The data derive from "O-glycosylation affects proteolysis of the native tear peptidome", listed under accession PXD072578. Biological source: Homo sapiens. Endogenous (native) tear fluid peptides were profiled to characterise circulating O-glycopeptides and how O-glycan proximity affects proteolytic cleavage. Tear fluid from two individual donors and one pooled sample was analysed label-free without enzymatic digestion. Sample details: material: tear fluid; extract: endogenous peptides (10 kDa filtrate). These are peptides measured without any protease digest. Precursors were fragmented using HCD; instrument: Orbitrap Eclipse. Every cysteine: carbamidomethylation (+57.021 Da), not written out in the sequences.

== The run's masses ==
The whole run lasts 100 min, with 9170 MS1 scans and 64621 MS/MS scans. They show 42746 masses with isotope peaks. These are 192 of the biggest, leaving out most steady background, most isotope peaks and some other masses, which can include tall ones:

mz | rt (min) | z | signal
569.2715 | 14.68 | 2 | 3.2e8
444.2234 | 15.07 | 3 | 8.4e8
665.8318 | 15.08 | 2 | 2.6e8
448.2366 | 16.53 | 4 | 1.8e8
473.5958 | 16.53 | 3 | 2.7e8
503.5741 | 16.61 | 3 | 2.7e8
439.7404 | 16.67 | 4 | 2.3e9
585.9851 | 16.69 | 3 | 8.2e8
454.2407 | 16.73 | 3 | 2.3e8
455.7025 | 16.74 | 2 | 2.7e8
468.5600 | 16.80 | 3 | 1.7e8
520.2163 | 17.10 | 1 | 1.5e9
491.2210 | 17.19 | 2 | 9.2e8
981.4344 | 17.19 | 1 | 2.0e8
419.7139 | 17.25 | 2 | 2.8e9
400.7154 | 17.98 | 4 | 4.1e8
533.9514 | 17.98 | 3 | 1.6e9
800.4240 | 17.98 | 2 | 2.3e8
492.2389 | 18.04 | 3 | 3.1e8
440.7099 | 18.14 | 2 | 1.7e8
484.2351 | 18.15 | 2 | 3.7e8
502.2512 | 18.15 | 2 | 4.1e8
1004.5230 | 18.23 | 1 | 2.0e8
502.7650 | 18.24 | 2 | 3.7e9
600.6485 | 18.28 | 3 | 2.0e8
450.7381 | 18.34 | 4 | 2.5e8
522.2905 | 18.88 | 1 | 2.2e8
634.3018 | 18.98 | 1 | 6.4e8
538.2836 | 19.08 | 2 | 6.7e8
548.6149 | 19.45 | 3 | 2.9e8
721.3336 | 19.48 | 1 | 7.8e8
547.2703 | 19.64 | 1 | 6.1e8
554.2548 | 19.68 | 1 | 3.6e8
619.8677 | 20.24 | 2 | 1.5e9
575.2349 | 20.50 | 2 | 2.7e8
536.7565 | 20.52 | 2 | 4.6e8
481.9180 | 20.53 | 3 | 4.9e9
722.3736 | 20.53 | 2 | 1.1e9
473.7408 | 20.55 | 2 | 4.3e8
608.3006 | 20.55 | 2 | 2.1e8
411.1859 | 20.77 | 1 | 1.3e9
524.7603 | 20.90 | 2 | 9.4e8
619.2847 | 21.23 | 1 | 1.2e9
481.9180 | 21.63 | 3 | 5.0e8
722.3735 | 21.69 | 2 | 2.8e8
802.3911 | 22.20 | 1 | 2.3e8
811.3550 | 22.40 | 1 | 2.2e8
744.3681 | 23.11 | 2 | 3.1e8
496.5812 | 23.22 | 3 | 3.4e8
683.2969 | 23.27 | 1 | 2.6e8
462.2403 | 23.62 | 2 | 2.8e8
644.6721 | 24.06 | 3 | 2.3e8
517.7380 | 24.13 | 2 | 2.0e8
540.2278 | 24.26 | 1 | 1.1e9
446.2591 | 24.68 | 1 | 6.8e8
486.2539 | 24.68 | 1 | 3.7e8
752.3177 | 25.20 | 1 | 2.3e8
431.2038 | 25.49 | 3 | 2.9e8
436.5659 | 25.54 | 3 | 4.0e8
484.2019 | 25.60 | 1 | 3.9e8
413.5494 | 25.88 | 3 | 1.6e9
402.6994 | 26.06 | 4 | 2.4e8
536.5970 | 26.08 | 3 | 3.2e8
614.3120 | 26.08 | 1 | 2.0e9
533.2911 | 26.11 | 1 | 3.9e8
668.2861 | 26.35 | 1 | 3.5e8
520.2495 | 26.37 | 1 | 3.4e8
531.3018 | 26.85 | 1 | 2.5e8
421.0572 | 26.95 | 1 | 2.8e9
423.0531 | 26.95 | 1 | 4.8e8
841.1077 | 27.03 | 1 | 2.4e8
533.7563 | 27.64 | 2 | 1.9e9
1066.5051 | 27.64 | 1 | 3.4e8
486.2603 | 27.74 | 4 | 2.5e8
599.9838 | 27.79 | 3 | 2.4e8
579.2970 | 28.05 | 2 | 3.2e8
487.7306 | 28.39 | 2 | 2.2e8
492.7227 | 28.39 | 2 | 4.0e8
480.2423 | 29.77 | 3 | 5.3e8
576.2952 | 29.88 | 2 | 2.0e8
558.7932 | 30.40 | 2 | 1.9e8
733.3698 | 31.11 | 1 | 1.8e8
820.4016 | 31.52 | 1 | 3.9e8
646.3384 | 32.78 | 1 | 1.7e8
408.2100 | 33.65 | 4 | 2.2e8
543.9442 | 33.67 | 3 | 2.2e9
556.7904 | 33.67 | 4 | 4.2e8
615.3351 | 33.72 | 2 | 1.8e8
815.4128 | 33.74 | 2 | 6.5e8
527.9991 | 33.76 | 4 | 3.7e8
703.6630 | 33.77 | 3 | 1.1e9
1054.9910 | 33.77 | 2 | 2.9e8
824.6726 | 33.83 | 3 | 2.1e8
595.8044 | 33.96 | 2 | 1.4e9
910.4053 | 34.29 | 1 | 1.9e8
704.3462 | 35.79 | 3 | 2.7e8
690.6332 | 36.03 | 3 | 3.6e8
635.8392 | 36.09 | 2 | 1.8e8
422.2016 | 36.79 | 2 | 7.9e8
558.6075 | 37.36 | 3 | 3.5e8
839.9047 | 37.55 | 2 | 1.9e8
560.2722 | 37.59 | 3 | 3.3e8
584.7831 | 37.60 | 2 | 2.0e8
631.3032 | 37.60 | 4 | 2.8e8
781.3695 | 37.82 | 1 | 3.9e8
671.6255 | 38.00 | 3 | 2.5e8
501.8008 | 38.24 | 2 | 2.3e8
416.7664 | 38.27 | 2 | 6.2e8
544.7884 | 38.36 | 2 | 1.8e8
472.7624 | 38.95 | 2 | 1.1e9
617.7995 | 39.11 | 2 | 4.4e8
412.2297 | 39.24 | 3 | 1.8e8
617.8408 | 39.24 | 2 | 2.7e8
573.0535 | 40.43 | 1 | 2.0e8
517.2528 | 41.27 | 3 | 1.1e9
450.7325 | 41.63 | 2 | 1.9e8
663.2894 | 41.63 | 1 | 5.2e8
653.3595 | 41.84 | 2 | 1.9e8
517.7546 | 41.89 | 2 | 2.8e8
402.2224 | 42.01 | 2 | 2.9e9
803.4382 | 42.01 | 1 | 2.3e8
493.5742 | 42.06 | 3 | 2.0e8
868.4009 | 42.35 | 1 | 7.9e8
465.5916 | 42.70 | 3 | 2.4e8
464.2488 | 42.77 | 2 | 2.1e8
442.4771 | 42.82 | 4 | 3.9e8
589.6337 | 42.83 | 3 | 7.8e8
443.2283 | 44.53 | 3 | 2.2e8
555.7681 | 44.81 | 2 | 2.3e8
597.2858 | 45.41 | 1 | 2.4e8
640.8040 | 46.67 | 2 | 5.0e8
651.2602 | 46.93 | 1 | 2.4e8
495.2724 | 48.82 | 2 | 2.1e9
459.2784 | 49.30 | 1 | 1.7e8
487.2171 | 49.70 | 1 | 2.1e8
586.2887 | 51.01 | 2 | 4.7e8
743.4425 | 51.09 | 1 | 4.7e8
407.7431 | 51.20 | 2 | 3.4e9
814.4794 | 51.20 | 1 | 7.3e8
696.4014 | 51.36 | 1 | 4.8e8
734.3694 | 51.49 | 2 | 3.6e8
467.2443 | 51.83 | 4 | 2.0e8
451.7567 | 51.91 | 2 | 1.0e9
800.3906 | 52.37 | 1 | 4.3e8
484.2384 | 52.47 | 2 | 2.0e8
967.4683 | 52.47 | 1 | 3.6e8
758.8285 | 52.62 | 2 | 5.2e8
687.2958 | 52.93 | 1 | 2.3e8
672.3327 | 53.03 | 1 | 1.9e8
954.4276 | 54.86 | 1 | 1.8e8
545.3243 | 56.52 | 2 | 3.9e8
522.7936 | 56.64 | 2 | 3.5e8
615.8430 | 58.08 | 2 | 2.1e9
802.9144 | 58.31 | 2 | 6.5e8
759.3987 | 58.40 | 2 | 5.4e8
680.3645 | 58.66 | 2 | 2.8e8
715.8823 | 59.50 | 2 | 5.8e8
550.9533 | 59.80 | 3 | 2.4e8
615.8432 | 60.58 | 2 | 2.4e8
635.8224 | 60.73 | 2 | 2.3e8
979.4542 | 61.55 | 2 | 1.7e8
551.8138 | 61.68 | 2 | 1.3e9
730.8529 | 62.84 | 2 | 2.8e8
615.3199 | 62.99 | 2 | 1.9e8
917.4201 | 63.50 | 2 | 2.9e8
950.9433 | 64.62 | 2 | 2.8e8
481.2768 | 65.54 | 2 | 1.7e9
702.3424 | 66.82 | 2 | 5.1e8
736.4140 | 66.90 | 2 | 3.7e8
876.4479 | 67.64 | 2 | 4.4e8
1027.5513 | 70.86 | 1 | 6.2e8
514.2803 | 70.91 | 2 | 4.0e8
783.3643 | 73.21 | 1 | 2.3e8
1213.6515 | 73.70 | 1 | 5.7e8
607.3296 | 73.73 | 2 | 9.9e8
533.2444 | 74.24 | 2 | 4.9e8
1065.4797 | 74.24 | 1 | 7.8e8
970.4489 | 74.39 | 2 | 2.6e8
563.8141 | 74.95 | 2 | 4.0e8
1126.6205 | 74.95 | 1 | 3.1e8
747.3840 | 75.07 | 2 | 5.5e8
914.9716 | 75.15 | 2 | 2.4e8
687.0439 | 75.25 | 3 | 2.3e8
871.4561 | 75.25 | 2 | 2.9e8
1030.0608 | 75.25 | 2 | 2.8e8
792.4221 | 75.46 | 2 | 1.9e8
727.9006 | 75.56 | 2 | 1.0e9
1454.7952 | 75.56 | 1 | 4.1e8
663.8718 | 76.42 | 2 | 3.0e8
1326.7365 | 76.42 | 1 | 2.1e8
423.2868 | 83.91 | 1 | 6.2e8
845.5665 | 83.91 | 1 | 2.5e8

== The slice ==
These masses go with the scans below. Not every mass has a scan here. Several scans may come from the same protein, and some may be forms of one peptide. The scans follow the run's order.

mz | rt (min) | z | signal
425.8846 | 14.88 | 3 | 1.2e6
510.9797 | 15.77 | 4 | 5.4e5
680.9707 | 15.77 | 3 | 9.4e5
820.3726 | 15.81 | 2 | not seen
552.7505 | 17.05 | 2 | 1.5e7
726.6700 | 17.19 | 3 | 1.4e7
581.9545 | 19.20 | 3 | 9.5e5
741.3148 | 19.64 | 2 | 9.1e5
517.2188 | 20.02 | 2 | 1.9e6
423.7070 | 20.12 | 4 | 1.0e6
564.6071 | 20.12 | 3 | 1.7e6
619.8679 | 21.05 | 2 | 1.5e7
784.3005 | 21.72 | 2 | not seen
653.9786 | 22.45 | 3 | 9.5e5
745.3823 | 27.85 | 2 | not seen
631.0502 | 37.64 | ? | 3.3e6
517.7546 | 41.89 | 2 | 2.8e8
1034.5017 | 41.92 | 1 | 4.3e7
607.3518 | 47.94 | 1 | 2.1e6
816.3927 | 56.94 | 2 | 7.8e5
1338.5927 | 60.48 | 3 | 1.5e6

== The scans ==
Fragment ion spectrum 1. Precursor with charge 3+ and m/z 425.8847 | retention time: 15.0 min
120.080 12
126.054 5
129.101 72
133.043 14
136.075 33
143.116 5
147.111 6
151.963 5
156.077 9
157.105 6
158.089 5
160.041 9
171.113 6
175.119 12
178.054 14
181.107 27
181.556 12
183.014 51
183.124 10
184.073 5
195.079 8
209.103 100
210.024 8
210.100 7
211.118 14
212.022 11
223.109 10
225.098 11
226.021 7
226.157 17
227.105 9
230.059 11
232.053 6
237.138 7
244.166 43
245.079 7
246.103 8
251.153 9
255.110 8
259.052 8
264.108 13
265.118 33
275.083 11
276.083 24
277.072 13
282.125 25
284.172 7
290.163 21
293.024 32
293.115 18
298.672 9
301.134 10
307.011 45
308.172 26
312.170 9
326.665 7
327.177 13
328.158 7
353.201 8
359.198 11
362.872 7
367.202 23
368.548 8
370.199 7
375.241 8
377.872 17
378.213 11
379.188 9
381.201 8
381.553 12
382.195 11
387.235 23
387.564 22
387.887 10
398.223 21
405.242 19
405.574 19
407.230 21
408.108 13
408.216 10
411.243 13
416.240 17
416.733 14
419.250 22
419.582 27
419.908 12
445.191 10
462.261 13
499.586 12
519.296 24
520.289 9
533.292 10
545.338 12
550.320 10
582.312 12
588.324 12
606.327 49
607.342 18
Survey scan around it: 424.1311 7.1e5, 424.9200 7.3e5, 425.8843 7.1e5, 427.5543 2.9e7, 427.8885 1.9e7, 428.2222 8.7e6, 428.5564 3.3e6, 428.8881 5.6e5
Leading candidate: GSHYPKSGSTVR - 99%
Interpreted peaks: 175.119: y1, 375.241: y3, 462.261: y4, 519.296: y5, 606.327: y6, 416.240: y8^2+, 377.872: y10^3+, 282.125: b3, 445.191: b4, 379.188: b7^2+, 158.089: y1-NH3, 588.324: y6-H2O, 359.198: y7-NH3^2+, 407.230: y8-H2O^2+, 264.108: b3-H2O, 326.665: b6-H2O^2+, 136.075: imm Y

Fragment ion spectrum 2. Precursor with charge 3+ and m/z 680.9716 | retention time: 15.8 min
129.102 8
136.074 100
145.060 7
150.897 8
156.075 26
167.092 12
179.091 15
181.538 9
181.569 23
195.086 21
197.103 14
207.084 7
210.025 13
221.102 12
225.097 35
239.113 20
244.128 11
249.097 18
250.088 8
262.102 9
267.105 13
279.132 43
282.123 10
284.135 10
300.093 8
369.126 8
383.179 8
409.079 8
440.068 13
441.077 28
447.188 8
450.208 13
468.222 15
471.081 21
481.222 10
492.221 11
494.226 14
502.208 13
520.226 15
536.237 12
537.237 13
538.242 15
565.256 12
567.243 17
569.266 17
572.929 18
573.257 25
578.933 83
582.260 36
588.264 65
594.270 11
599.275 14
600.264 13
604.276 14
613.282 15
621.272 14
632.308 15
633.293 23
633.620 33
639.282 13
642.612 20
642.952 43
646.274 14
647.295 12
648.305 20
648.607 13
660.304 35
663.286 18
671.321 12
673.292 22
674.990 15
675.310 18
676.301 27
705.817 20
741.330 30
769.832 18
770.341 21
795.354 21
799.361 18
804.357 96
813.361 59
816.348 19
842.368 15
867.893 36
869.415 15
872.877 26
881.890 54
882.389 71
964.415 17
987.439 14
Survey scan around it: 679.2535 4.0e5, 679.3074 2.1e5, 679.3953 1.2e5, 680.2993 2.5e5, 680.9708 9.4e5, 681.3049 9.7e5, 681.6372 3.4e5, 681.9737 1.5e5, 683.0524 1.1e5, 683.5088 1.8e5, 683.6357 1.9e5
Leading candidate: SGVSHTHSGHTHGQAGSHYP - 99%
Interpreted peaks: 279.132: y2, 816.348: y8, 145.060: b2, 244.128: b3, 468.222: b5, 569.266: b6, 987.439: b10, 494.226: b10^2+, 613.282: b12^2+, 705.817: b14^2+, 741.330: b15^2+, 769.832: b16^2+, 813.361: b17^2+, 881.890: b18^2+, 450.208: b5-H2O, 604.276: b12-H2O^2+, 804.357: b17-H2O^2+, 872.877: b18-H2O^2+, 675.310: precursor-NH3^3+, 136.074: imm Y, 770.341: b16^2+ isotope, 882.389: b18^2+ isotope

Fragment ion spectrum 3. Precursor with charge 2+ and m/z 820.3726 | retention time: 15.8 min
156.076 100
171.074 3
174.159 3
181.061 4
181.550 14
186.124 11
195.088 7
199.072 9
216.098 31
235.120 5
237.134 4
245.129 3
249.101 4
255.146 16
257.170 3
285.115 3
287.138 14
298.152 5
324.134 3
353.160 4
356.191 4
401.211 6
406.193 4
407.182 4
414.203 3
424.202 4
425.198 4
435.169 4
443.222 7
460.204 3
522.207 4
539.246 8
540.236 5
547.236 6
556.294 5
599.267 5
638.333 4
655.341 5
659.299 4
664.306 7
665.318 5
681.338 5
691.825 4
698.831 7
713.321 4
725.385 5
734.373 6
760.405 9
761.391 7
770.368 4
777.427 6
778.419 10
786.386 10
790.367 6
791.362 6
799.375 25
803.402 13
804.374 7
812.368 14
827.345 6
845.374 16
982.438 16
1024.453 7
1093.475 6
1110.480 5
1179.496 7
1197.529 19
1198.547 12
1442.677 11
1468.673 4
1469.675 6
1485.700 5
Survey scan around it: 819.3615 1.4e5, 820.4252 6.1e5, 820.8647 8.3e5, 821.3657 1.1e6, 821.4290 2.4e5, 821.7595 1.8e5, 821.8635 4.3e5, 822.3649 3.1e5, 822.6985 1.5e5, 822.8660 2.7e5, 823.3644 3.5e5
Leading candidate: SQARSQHGESESTVH - 98%
Interpreted peaks: 156.076: y1, 255.146: y2, 356.191: y3, 443.222: y4, 659.299: y6, 845.374: y8, 982.438: y9, 1110.480: y10, 216.098: b2, 287.138: b3, 1197.529: b11, 599.267: b11^2+, 237.134: y2-H2O, 827.345: y8-H2O, 1093.475: y10-NH3, 547.236: y10-NH3^2+, 199.072: b2-NH3, 1179.496: b11-H2O, 195.088: int HG

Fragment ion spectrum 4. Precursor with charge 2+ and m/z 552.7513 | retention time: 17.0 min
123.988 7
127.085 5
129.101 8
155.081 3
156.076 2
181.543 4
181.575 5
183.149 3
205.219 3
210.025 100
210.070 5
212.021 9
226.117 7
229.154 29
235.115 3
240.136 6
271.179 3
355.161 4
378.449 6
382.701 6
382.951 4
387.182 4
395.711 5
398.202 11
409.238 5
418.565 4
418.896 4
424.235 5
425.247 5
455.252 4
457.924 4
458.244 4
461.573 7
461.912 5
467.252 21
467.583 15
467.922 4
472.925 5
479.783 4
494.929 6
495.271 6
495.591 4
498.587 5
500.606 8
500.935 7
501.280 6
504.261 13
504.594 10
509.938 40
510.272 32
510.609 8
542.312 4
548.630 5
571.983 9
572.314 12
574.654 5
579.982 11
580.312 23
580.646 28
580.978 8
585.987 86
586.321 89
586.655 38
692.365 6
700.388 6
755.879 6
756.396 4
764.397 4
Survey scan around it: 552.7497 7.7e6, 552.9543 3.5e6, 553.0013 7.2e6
Leading candidate: no confident match

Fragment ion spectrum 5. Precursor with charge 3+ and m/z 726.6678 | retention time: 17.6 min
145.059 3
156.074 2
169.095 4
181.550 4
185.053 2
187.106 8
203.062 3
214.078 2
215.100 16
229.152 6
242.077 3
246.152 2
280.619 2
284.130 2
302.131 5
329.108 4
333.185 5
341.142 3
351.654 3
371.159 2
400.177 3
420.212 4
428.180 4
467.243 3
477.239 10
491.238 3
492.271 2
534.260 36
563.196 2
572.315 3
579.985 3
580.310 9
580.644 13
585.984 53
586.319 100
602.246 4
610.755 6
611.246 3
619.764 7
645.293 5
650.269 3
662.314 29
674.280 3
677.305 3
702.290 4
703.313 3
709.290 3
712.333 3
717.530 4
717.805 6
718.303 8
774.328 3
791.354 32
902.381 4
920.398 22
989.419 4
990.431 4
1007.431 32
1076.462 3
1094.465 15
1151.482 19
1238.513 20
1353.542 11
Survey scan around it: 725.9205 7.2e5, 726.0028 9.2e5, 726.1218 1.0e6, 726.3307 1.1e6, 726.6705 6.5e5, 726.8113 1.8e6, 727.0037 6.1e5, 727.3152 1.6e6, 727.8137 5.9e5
Leading candidate: unidentified

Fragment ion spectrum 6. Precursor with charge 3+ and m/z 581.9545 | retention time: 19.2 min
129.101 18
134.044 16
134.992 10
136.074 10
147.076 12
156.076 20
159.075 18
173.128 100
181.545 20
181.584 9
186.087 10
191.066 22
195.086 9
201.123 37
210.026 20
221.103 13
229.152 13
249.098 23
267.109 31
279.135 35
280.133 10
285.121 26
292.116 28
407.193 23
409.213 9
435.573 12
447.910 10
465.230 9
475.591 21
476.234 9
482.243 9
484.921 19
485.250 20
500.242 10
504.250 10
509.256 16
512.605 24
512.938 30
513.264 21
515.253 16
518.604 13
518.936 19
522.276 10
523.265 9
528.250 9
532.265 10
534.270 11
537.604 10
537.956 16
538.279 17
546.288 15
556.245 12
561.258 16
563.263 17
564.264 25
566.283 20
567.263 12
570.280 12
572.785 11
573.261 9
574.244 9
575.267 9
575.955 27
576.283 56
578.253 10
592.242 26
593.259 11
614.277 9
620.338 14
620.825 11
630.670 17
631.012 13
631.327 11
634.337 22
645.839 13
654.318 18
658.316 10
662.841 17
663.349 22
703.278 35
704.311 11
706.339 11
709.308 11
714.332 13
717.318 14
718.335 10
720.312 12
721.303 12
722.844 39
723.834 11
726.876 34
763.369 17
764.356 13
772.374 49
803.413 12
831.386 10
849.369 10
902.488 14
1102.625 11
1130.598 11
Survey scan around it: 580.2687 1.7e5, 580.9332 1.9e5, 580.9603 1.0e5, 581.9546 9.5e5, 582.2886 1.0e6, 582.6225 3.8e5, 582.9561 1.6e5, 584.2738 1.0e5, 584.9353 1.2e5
Leading candidate: SIVHERHGTIHGQTGD - 99%
Interpreted peaks: 134.044: y1, 191.066: y2, 292.116: y3, 654.318: y12^2+, 722.844: y13^2+, 772.374: y14^2+, 515.253: y14^3+, 201.123: b2, 566.283: b5, 509.256: b9^2+, 1130.598: b10, 634.337: b11^2+, 662.841: b12^2+, 726.876: b13^2+, 714.332: y13-NH3^2+, 763.369: y14-H2O^2+, 173.128: a2, 575.955: precursor-H2O^3+, 576.283: precursor-NH3^3+, 522.276: int VHER, 663.349: b12^2+ isotope

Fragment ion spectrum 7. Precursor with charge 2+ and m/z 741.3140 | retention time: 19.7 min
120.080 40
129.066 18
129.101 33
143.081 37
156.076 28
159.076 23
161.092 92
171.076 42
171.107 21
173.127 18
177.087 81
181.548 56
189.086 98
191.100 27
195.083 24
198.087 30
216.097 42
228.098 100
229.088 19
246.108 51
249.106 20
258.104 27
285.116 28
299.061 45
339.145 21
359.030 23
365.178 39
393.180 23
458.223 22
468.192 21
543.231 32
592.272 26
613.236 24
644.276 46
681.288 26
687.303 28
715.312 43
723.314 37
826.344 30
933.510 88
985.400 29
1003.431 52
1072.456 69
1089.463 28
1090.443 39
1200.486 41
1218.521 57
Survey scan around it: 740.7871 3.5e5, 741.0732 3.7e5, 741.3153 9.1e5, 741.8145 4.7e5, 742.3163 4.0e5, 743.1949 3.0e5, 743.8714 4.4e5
Leading candidate: TSGFGQHGSGSSQSTG - 99%
Interpreted peaks: 177.087: y2, 1089.463: y12, 189.086: b2, 246.108: b3, 393.180: b4, 715.312: b7, 1003.431: b11, 1090.443: b12, 1218.521: b13, 159.076: y2-H2O, 171.076: b2-H2O, 228.098: b3-H2O, 985.400: b11-H2O, 1072.456: b12-H2O, 1200.486: b13-H2O, 644.276: b14-H2O^2+, 161.092: a2, 198.087: int SQ-H2O, 216.097: int SQ, 120.080: imm F

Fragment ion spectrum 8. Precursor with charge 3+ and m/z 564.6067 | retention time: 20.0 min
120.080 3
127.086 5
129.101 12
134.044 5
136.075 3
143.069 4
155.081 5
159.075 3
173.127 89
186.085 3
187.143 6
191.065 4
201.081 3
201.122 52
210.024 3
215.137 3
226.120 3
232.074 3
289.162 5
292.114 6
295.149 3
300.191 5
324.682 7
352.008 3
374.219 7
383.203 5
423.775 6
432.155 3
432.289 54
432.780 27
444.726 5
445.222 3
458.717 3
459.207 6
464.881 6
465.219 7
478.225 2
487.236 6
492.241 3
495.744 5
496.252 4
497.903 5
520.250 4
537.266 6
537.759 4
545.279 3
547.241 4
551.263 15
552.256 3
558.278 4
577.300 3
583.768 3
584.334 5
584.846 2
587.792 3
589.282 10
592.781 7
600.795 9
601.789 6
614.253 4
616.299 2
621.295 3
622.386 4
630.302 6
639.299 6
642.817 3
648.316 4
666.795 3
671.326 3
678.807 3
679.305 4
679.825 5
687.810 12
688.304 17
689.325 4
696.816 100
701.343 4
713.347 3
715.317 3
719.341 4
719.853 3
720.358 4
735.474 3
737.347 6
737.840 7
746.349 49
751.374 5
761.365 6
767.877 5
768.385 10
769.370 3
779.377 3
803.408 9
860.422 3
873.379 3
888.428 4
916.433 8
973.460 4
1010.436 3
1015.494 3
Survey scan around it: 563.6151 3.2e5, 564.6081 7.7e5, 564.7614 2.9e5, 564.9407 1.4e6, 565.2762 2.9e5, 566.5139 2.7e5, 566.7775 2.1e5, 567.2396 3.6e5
Leading candidate: SIVPERHGTTHGQTGD - 99%
Interpreted peaks: 134.044: y1, 191.065: y2, 292.114: y3, 614.253: y6, 873.379: y9, 1010.436: y10, 583.768: y11^2+, 696.816: y13^2+, 464.881: y13^3+, 746.349: y14^2+, 497.903: y14^3+, 201.122: b2, 300.191: b3, 751.374: b14^2+, 687.810: y13-H2O^2+, 688.304: y13-NH3^2+, 737.347: y14-H2O^2+, 737.840: y14-NH3^2+, 173.127: a2, 159.075: int GT, 383.203: int PER, 465.219: y13^3+ isotope

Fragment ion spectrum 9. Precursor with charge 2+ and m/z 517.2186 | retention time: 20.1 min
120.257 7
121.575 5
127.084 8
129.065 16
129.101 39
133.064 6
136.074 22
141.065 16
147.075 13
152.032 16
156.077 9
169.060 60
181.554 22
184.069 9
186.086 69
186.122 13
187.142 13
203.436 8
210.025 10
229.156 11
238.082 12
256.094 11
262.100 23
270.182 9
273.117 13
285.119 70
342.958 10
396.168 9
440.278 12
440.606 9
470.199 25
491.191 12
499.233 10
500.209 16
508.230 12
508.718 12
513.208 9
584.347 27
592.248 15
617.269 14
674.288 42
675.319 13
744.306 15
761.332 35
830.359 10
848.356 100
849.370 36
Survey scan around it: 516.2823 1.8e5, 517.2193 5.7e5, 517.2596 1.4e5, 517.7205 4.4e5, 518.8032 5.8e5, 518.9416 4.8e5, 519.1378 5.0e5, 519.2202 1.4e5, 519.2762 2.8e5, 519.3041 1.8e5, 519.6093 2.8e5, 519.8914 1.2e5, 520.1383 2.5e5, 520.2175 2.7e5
Leading candidate: GQSSGFGQHE - 99%
Interpreted peaks: 285.119: y2, 470.199: y4, 617.269: y5, 674.288: y6, 761.332: y7, 848.356: y8, 186.086: b2, 273.117: b3, 744.306: y7-NH3, 169.060: b2-NH3, 256.094: b3-NH3

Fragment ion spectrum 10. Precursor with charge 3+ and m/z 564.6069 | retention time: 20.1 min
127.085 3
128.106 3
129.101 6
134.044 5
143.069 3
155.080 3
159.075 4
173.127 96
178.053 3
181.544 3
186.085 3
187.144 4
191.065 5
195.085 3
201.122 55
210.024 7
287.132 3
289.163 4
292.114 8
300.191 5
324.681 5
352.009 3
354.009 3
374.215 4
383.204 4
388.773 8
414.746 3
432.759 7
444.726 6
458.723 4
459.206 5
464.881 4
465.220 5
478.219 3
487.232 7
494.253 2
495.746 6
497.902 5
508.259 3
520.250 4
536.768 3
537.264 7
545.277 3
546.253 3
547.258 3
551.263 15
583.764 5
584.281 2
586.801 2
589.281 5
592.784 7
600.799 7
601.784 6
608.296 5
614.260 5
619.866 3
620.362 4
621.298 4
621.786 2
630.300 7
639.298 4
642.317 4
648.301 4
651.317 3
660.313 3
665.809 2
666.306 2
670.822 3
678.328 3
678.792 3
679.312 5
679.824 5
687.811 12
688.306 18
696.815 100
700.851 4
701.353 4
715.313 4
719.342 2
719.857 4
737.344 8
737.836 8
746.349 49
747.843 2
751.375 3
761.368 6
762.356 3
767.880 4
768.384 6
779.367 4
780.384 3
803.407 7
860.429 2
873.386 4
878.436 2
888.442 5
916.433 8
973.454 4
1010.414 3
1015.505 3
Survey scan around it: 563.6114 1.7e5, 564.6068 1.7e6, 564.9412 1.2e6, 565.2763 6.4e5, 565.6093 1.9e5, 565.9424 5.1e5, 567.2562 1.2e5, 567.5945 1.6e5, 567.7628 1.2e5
Same precursor as scan 8 and at about the same time. Shared peaks include scan 8's y6, y9, y10, y11^2+, y13^2+, y13^3+, y14^2+ and y14^3+.
Leading candidate: SIVPERHGTTHGQTGD - 99%
Interpreted peaks: 134.044: y1, 191.065: y2, 292.114: y3, 614.260: y6, 715.313: y7, 873.386: y9, 1010.414: y10, 583.764: y11^2+, 648.301: y12^2+, 696.815: y13^2+, 464.881: y13^3+, 746.349: y14^2+, 497.902: y14^3+, 201.122: b2, 300.191: b3, 700.851: b13^2+, 751.375: b14^2+, 687.811: y13-H2O^2+, 688.306: y13-NH3^2+, 737.344: y14-H2O^2+, 737.836: y14-NH3^2+, 173.127: a2, 159.075: int GT, 186.085: int GQ, 287.132: int GQT, 383.204: int PER, 678.328: int PERHGT, 465.220: y13^3+ isotope, 701.353: b13^2+ isotope

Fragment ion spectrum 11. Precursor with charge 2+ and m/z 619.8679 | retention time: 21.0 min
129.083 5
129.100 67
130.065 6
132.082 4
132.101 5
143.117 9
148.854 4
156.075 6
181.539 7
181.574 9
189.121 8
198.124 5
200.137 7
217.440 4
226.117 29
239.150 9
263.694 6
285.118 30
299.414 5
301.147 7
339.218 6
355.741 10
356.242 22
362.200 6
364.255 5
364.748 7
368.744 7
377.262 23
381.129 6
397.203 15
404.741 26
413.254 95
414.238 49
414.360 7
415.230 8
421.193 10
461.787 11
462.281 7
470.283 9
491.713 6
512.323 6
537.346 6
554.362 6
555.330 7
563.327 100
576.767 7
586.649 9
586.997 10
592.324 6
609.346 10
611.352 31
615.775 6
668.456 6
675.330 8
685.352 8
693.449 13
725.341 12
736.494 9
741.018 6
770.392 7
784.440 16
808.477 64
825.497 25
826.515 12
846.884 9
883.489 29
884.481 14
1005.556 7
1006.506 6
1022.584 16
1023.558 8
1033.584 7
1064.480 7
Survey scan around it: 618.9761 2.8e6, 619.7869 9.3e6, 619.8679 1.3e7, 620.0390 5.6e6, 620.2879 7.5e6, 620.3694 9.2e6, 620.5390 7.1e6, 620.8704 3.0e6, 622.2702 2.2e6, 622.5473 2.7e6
Leading candidate: no confident match

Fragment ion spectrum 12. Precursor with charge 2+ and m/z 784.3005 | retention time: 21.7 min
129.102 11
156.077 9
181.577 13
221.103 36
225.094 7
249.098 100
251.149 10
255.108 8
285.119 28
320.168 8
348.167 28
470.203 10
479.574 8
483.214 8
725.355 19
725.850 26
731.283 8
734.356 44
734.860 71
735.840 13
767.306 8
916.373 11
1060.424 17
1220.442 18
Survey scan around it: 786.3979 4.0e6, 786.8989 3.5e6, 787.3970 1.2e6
Leading candidate: (pyro)-QHVCGSGQTCGQHE - 99%
Interpreted peaks: 285.119: y2, 470.203: y4, 731.283: y6, 916.373: y8, 1060.424: y10, 1220.442: y11, 249.098: b2, 348.167: b3, 221.103: a2, 320.168: a3

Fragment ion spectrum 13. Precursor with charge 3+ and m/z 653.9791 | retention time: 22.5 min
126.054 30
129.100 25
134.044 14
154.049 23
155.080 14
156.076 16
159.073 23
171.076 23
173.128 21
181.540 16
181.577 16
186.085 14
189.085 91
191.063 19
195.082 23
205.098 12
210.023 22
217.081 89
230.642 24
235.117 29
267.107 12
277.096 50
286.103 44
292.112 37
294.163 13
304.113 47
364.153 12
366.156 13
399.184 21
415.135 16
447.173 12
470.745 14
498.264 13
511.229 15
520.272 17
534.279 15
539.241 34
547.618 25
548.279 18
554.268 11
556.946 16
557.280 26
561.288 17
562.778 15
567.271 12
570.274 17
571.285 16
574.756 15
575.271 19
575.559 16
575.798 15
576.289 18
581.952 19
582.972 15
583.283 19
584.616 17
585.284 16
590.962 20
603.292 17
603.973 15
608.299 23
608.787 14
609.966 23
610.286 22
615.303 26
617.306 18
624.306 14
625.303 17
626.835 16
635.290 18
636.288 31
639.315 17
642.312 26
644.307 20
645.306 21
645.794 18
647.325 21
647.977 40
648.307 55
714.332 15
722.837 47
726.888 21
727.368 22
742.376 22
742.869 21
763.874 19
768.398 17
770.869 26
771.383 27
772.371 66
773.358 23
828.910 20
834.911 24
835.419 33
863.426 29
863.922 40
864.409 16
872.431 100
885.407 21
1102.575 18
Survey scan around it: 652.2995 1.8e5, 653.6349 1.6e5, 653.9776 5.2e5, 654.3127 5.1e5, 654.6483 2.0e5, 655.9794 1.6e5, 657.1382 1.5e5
Relative to scan 6, this peptide measures about 216.07 Da heavier. Recurring here: scan 6's y1, y2, y3, y13^2+ and y14^2+. Shifted by that mass, divided by the ion's charge: scan 6's b9^2+ to 617.306 (b11^2+ here), b11^2+ to 742.376 (b13^2+ here), b12^2+ to 770.869 (b14^2+ here), b13^2+ to 834.911 (b15^2+ here).
Leading candidate: SESIVHERHGTIHGQTGD - 99%
Interpreted peaks: 134.044: y1, 191.063: y2, 292.112: y3, 885.407: y9, 722.837: y13^2+, 772.371: y14^2+, 828.910: y15^2+, 872.431: y16^2+, 581.952: y16^3+, 217.081: b2, 304.113: b3, 617.306: b11^2+, 742.376: b13^2+, 770.869: b14^2+, 834.911: b15^2+, 645.306: y12-H2O^2+, 645.794: y12-NH3^2+, 714.332: y13-NH3^2+, 763.874: y14-NH3^2+, 863.426: y16-H2O^2+, 863.922: y16-NH3^2+, 286.103: b3-H2O, 399.184: b4-H2O, 498.264: b5-H2O, 608.299: b11-H2O^2+, 608.787: b11-NH3^2+, 189.085: a2, 647.977: precursor-H2O^3+, 648.307: precursor-NH3^3+, 186.085: int GQ, 267.107: int HE, 835.419: b15^2+ isotope

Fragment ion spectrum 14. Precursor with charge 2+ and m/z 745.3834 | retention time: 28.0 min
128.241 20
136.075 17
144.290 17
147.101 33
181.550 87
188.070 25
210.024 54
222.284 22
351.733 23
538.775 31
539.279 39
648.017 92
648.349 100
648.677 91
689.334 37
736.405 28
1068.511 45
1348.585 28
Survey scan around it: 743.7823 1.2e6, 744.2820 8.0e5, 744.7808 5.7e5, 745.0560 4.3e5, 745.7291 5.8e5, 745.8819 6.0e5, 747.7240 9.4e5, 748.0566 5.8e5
Leading candidate: PRAPEPEDVAVPGGV - 60%; or something else - 40%
Interpreted peaks: 1068.511: y11, 648.349: b6

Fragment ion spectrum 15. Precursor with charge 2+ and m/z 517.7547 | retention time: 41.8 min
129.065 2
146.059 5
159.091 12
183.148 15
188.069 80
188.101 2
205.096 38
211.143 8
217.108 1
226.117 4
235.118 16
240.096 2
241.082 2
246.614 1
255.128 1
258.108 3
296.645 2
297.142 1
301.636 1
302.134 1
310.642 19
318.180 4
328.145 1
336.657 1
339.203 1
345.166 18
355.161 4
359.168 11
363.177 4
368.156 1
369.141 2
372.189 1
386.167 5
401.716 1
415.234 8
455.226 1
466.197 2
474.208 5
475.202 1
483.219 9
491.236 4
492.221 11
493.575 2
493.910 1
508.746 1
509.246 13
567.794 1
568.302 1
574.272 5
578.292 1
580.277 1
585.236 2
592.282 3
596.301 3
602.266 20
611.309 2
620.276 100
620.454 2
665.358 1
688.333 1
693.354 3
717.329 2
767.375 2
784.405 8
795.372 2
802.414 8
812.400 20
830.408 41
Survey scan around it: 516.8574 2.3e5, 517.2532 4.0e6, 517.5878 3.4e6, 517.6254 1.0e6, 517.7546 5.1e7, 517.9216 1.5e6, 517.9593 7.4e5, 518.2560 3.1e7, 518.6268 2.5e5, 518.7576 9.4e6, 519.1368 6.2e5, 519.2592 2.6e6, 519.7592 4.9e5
Leading candidate: HPQEQPLW - 85%; or something else - 15%
Interpreted peaks: 205.096: y1, 318.180: y2, 415.234: y3, 235.118: b2, 363.177: b3, 492.221: b4, 246.614: b4^2+, 620.276: b5, 310.642: b5^2+, 717.329: b6, 359.168: b6^2+, 830.408: b7, 217.108: b2-H2O, 345.166: b3-H2O, 474.208: b4-H2O, 602.266: b5-H2O, 301.636: b5-H2O^2+, 812.400: b7-H2O, 592.282: a5, 802.414: a7, 508.746: precursor-H2O^2+, 509.246: precursor-NH3^2+, 183.148: int PL-CO, 211.143: int PL, 226.117: int PQ, 240.096: int QE-H2O, 258.108: int QE, 339.203: int QPL, 355.161: int PQE, 368.156: int QEQ-H2O, 386.167: int QEQ, 483.219: int PQEQ, 693.354: int PQEQPL, 159.091: imm W

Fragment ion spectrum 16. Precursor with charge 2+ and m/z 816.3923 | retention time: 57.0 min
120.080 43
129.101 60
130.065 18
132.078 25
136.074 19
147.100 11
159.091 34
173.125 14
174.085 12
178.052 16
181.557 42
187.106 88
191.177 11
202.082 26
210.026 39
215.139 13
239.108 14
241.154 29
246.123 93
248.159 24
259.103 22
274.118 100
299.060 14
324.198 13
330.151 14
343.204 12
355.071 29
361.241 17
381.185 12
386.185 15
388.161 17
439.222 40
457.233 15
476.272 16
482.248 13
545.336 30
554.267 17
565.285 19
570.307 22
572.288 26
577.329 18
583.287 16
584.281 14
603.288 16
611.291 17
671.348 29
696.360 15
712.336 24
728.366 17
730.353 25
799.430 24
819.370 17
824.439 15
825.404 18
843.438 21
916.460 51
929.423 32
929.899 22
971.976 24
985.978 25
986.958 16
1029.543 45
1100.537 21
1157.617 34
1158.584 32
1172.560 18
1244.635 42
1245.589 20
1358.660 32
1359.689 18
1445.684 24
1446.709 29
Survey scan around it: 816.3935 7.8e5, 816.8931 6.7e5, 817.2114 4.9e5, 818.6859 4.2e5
Leading candidate: SWNSGALTSGVHTFPA - 99%
Interpreted peaks: 187.106: y2, 572.288: y5, 671.348: y6, 728.366: y7, 916.460: y9, 1029.543: y10, 1157.617: y12, 1244.635: y13, 1358.660: y14, 274.118: b2, 388.161: b3, 1445.684: b14, 554.267: y5-H2O, 570.307: y12-H2O^2+, 246.123: a2, 259.103: int NSG, 381.185: int SGVH, 386.185: int HTF, 120.080: imm F, 159.091: imm W

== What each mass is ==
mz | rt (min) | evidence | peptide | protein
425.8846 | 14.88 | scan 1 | GSHYPKSGSTVR | FLG2, a contaminant
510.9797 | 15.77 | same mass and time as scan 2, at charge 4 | SGVSHTHSGHTHGQAGSHYP | FLG2, a contaminant
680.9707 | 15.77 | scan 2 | SGVSHTHSGHTHGQAGSHYP | FLG2, a contaminant
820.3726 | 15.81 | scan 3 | SQARSQHGESESTVH | FLG2, a contaminant
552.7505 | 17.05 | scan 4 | unassigned | -
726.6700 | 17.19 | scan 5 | unassigned | -
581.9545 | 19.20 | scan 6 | SIVHERHGTIHGQTGD | FLG2, a contaminant
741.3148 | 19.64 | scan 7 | TSGFGQHGSGSSQSTG | FLG2, a contaminant
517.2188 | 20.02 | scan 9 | GQSSGFGQHE | FLG2, a contaminant
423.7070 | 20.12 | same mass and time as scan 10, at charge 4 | SIVPERHGTTHGQTGD | FLG2, a contaminant
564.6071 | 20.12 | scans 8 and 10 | SIVPERHGTTHGQTGD | FLG2, a contaminant
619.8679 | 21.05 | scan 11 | unassigned | -
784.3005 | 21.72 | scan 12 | (pyro)-QHVCGSGQTCGQHE | FLG2, a contaminant
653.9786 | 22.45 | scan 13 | SESIVHERHGTIHGQTGD | FLG2, a contaminant
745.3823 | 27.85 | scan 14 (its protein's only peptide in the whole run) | PRAPEPEDVAVPGGV (uncertain) | DENND3, if the peptide is right (rests on one peptide)
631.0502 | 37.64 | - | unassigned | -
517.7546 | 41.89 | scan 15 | HPQEQPLW | PRR4
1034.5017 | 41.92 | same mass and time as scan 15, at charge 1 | HPQEQPLW | PRR4
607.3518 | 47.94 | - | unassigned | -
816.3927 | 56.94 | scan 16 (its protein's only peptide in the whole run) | SWNSGALTSGVHTFPA | Immunoglobulin gamma-1 heavy chain (P0DOX5) (or a close relative) (rests on one peptide)
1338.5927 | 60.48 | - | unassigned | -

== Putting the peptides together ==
- Scans 1, 2, 3, 6, 7, 8, 9, 10, 12 and 13: 9 peptides of Filaggrin-2 (FLG2, Q5D862), a common contaminant. These scans cover residues 444-457, 526-535, 639-654, 1297-1308, 1686-1701, 1759-1776, 1902-1916 and 1965-1984 of its 2391 residues.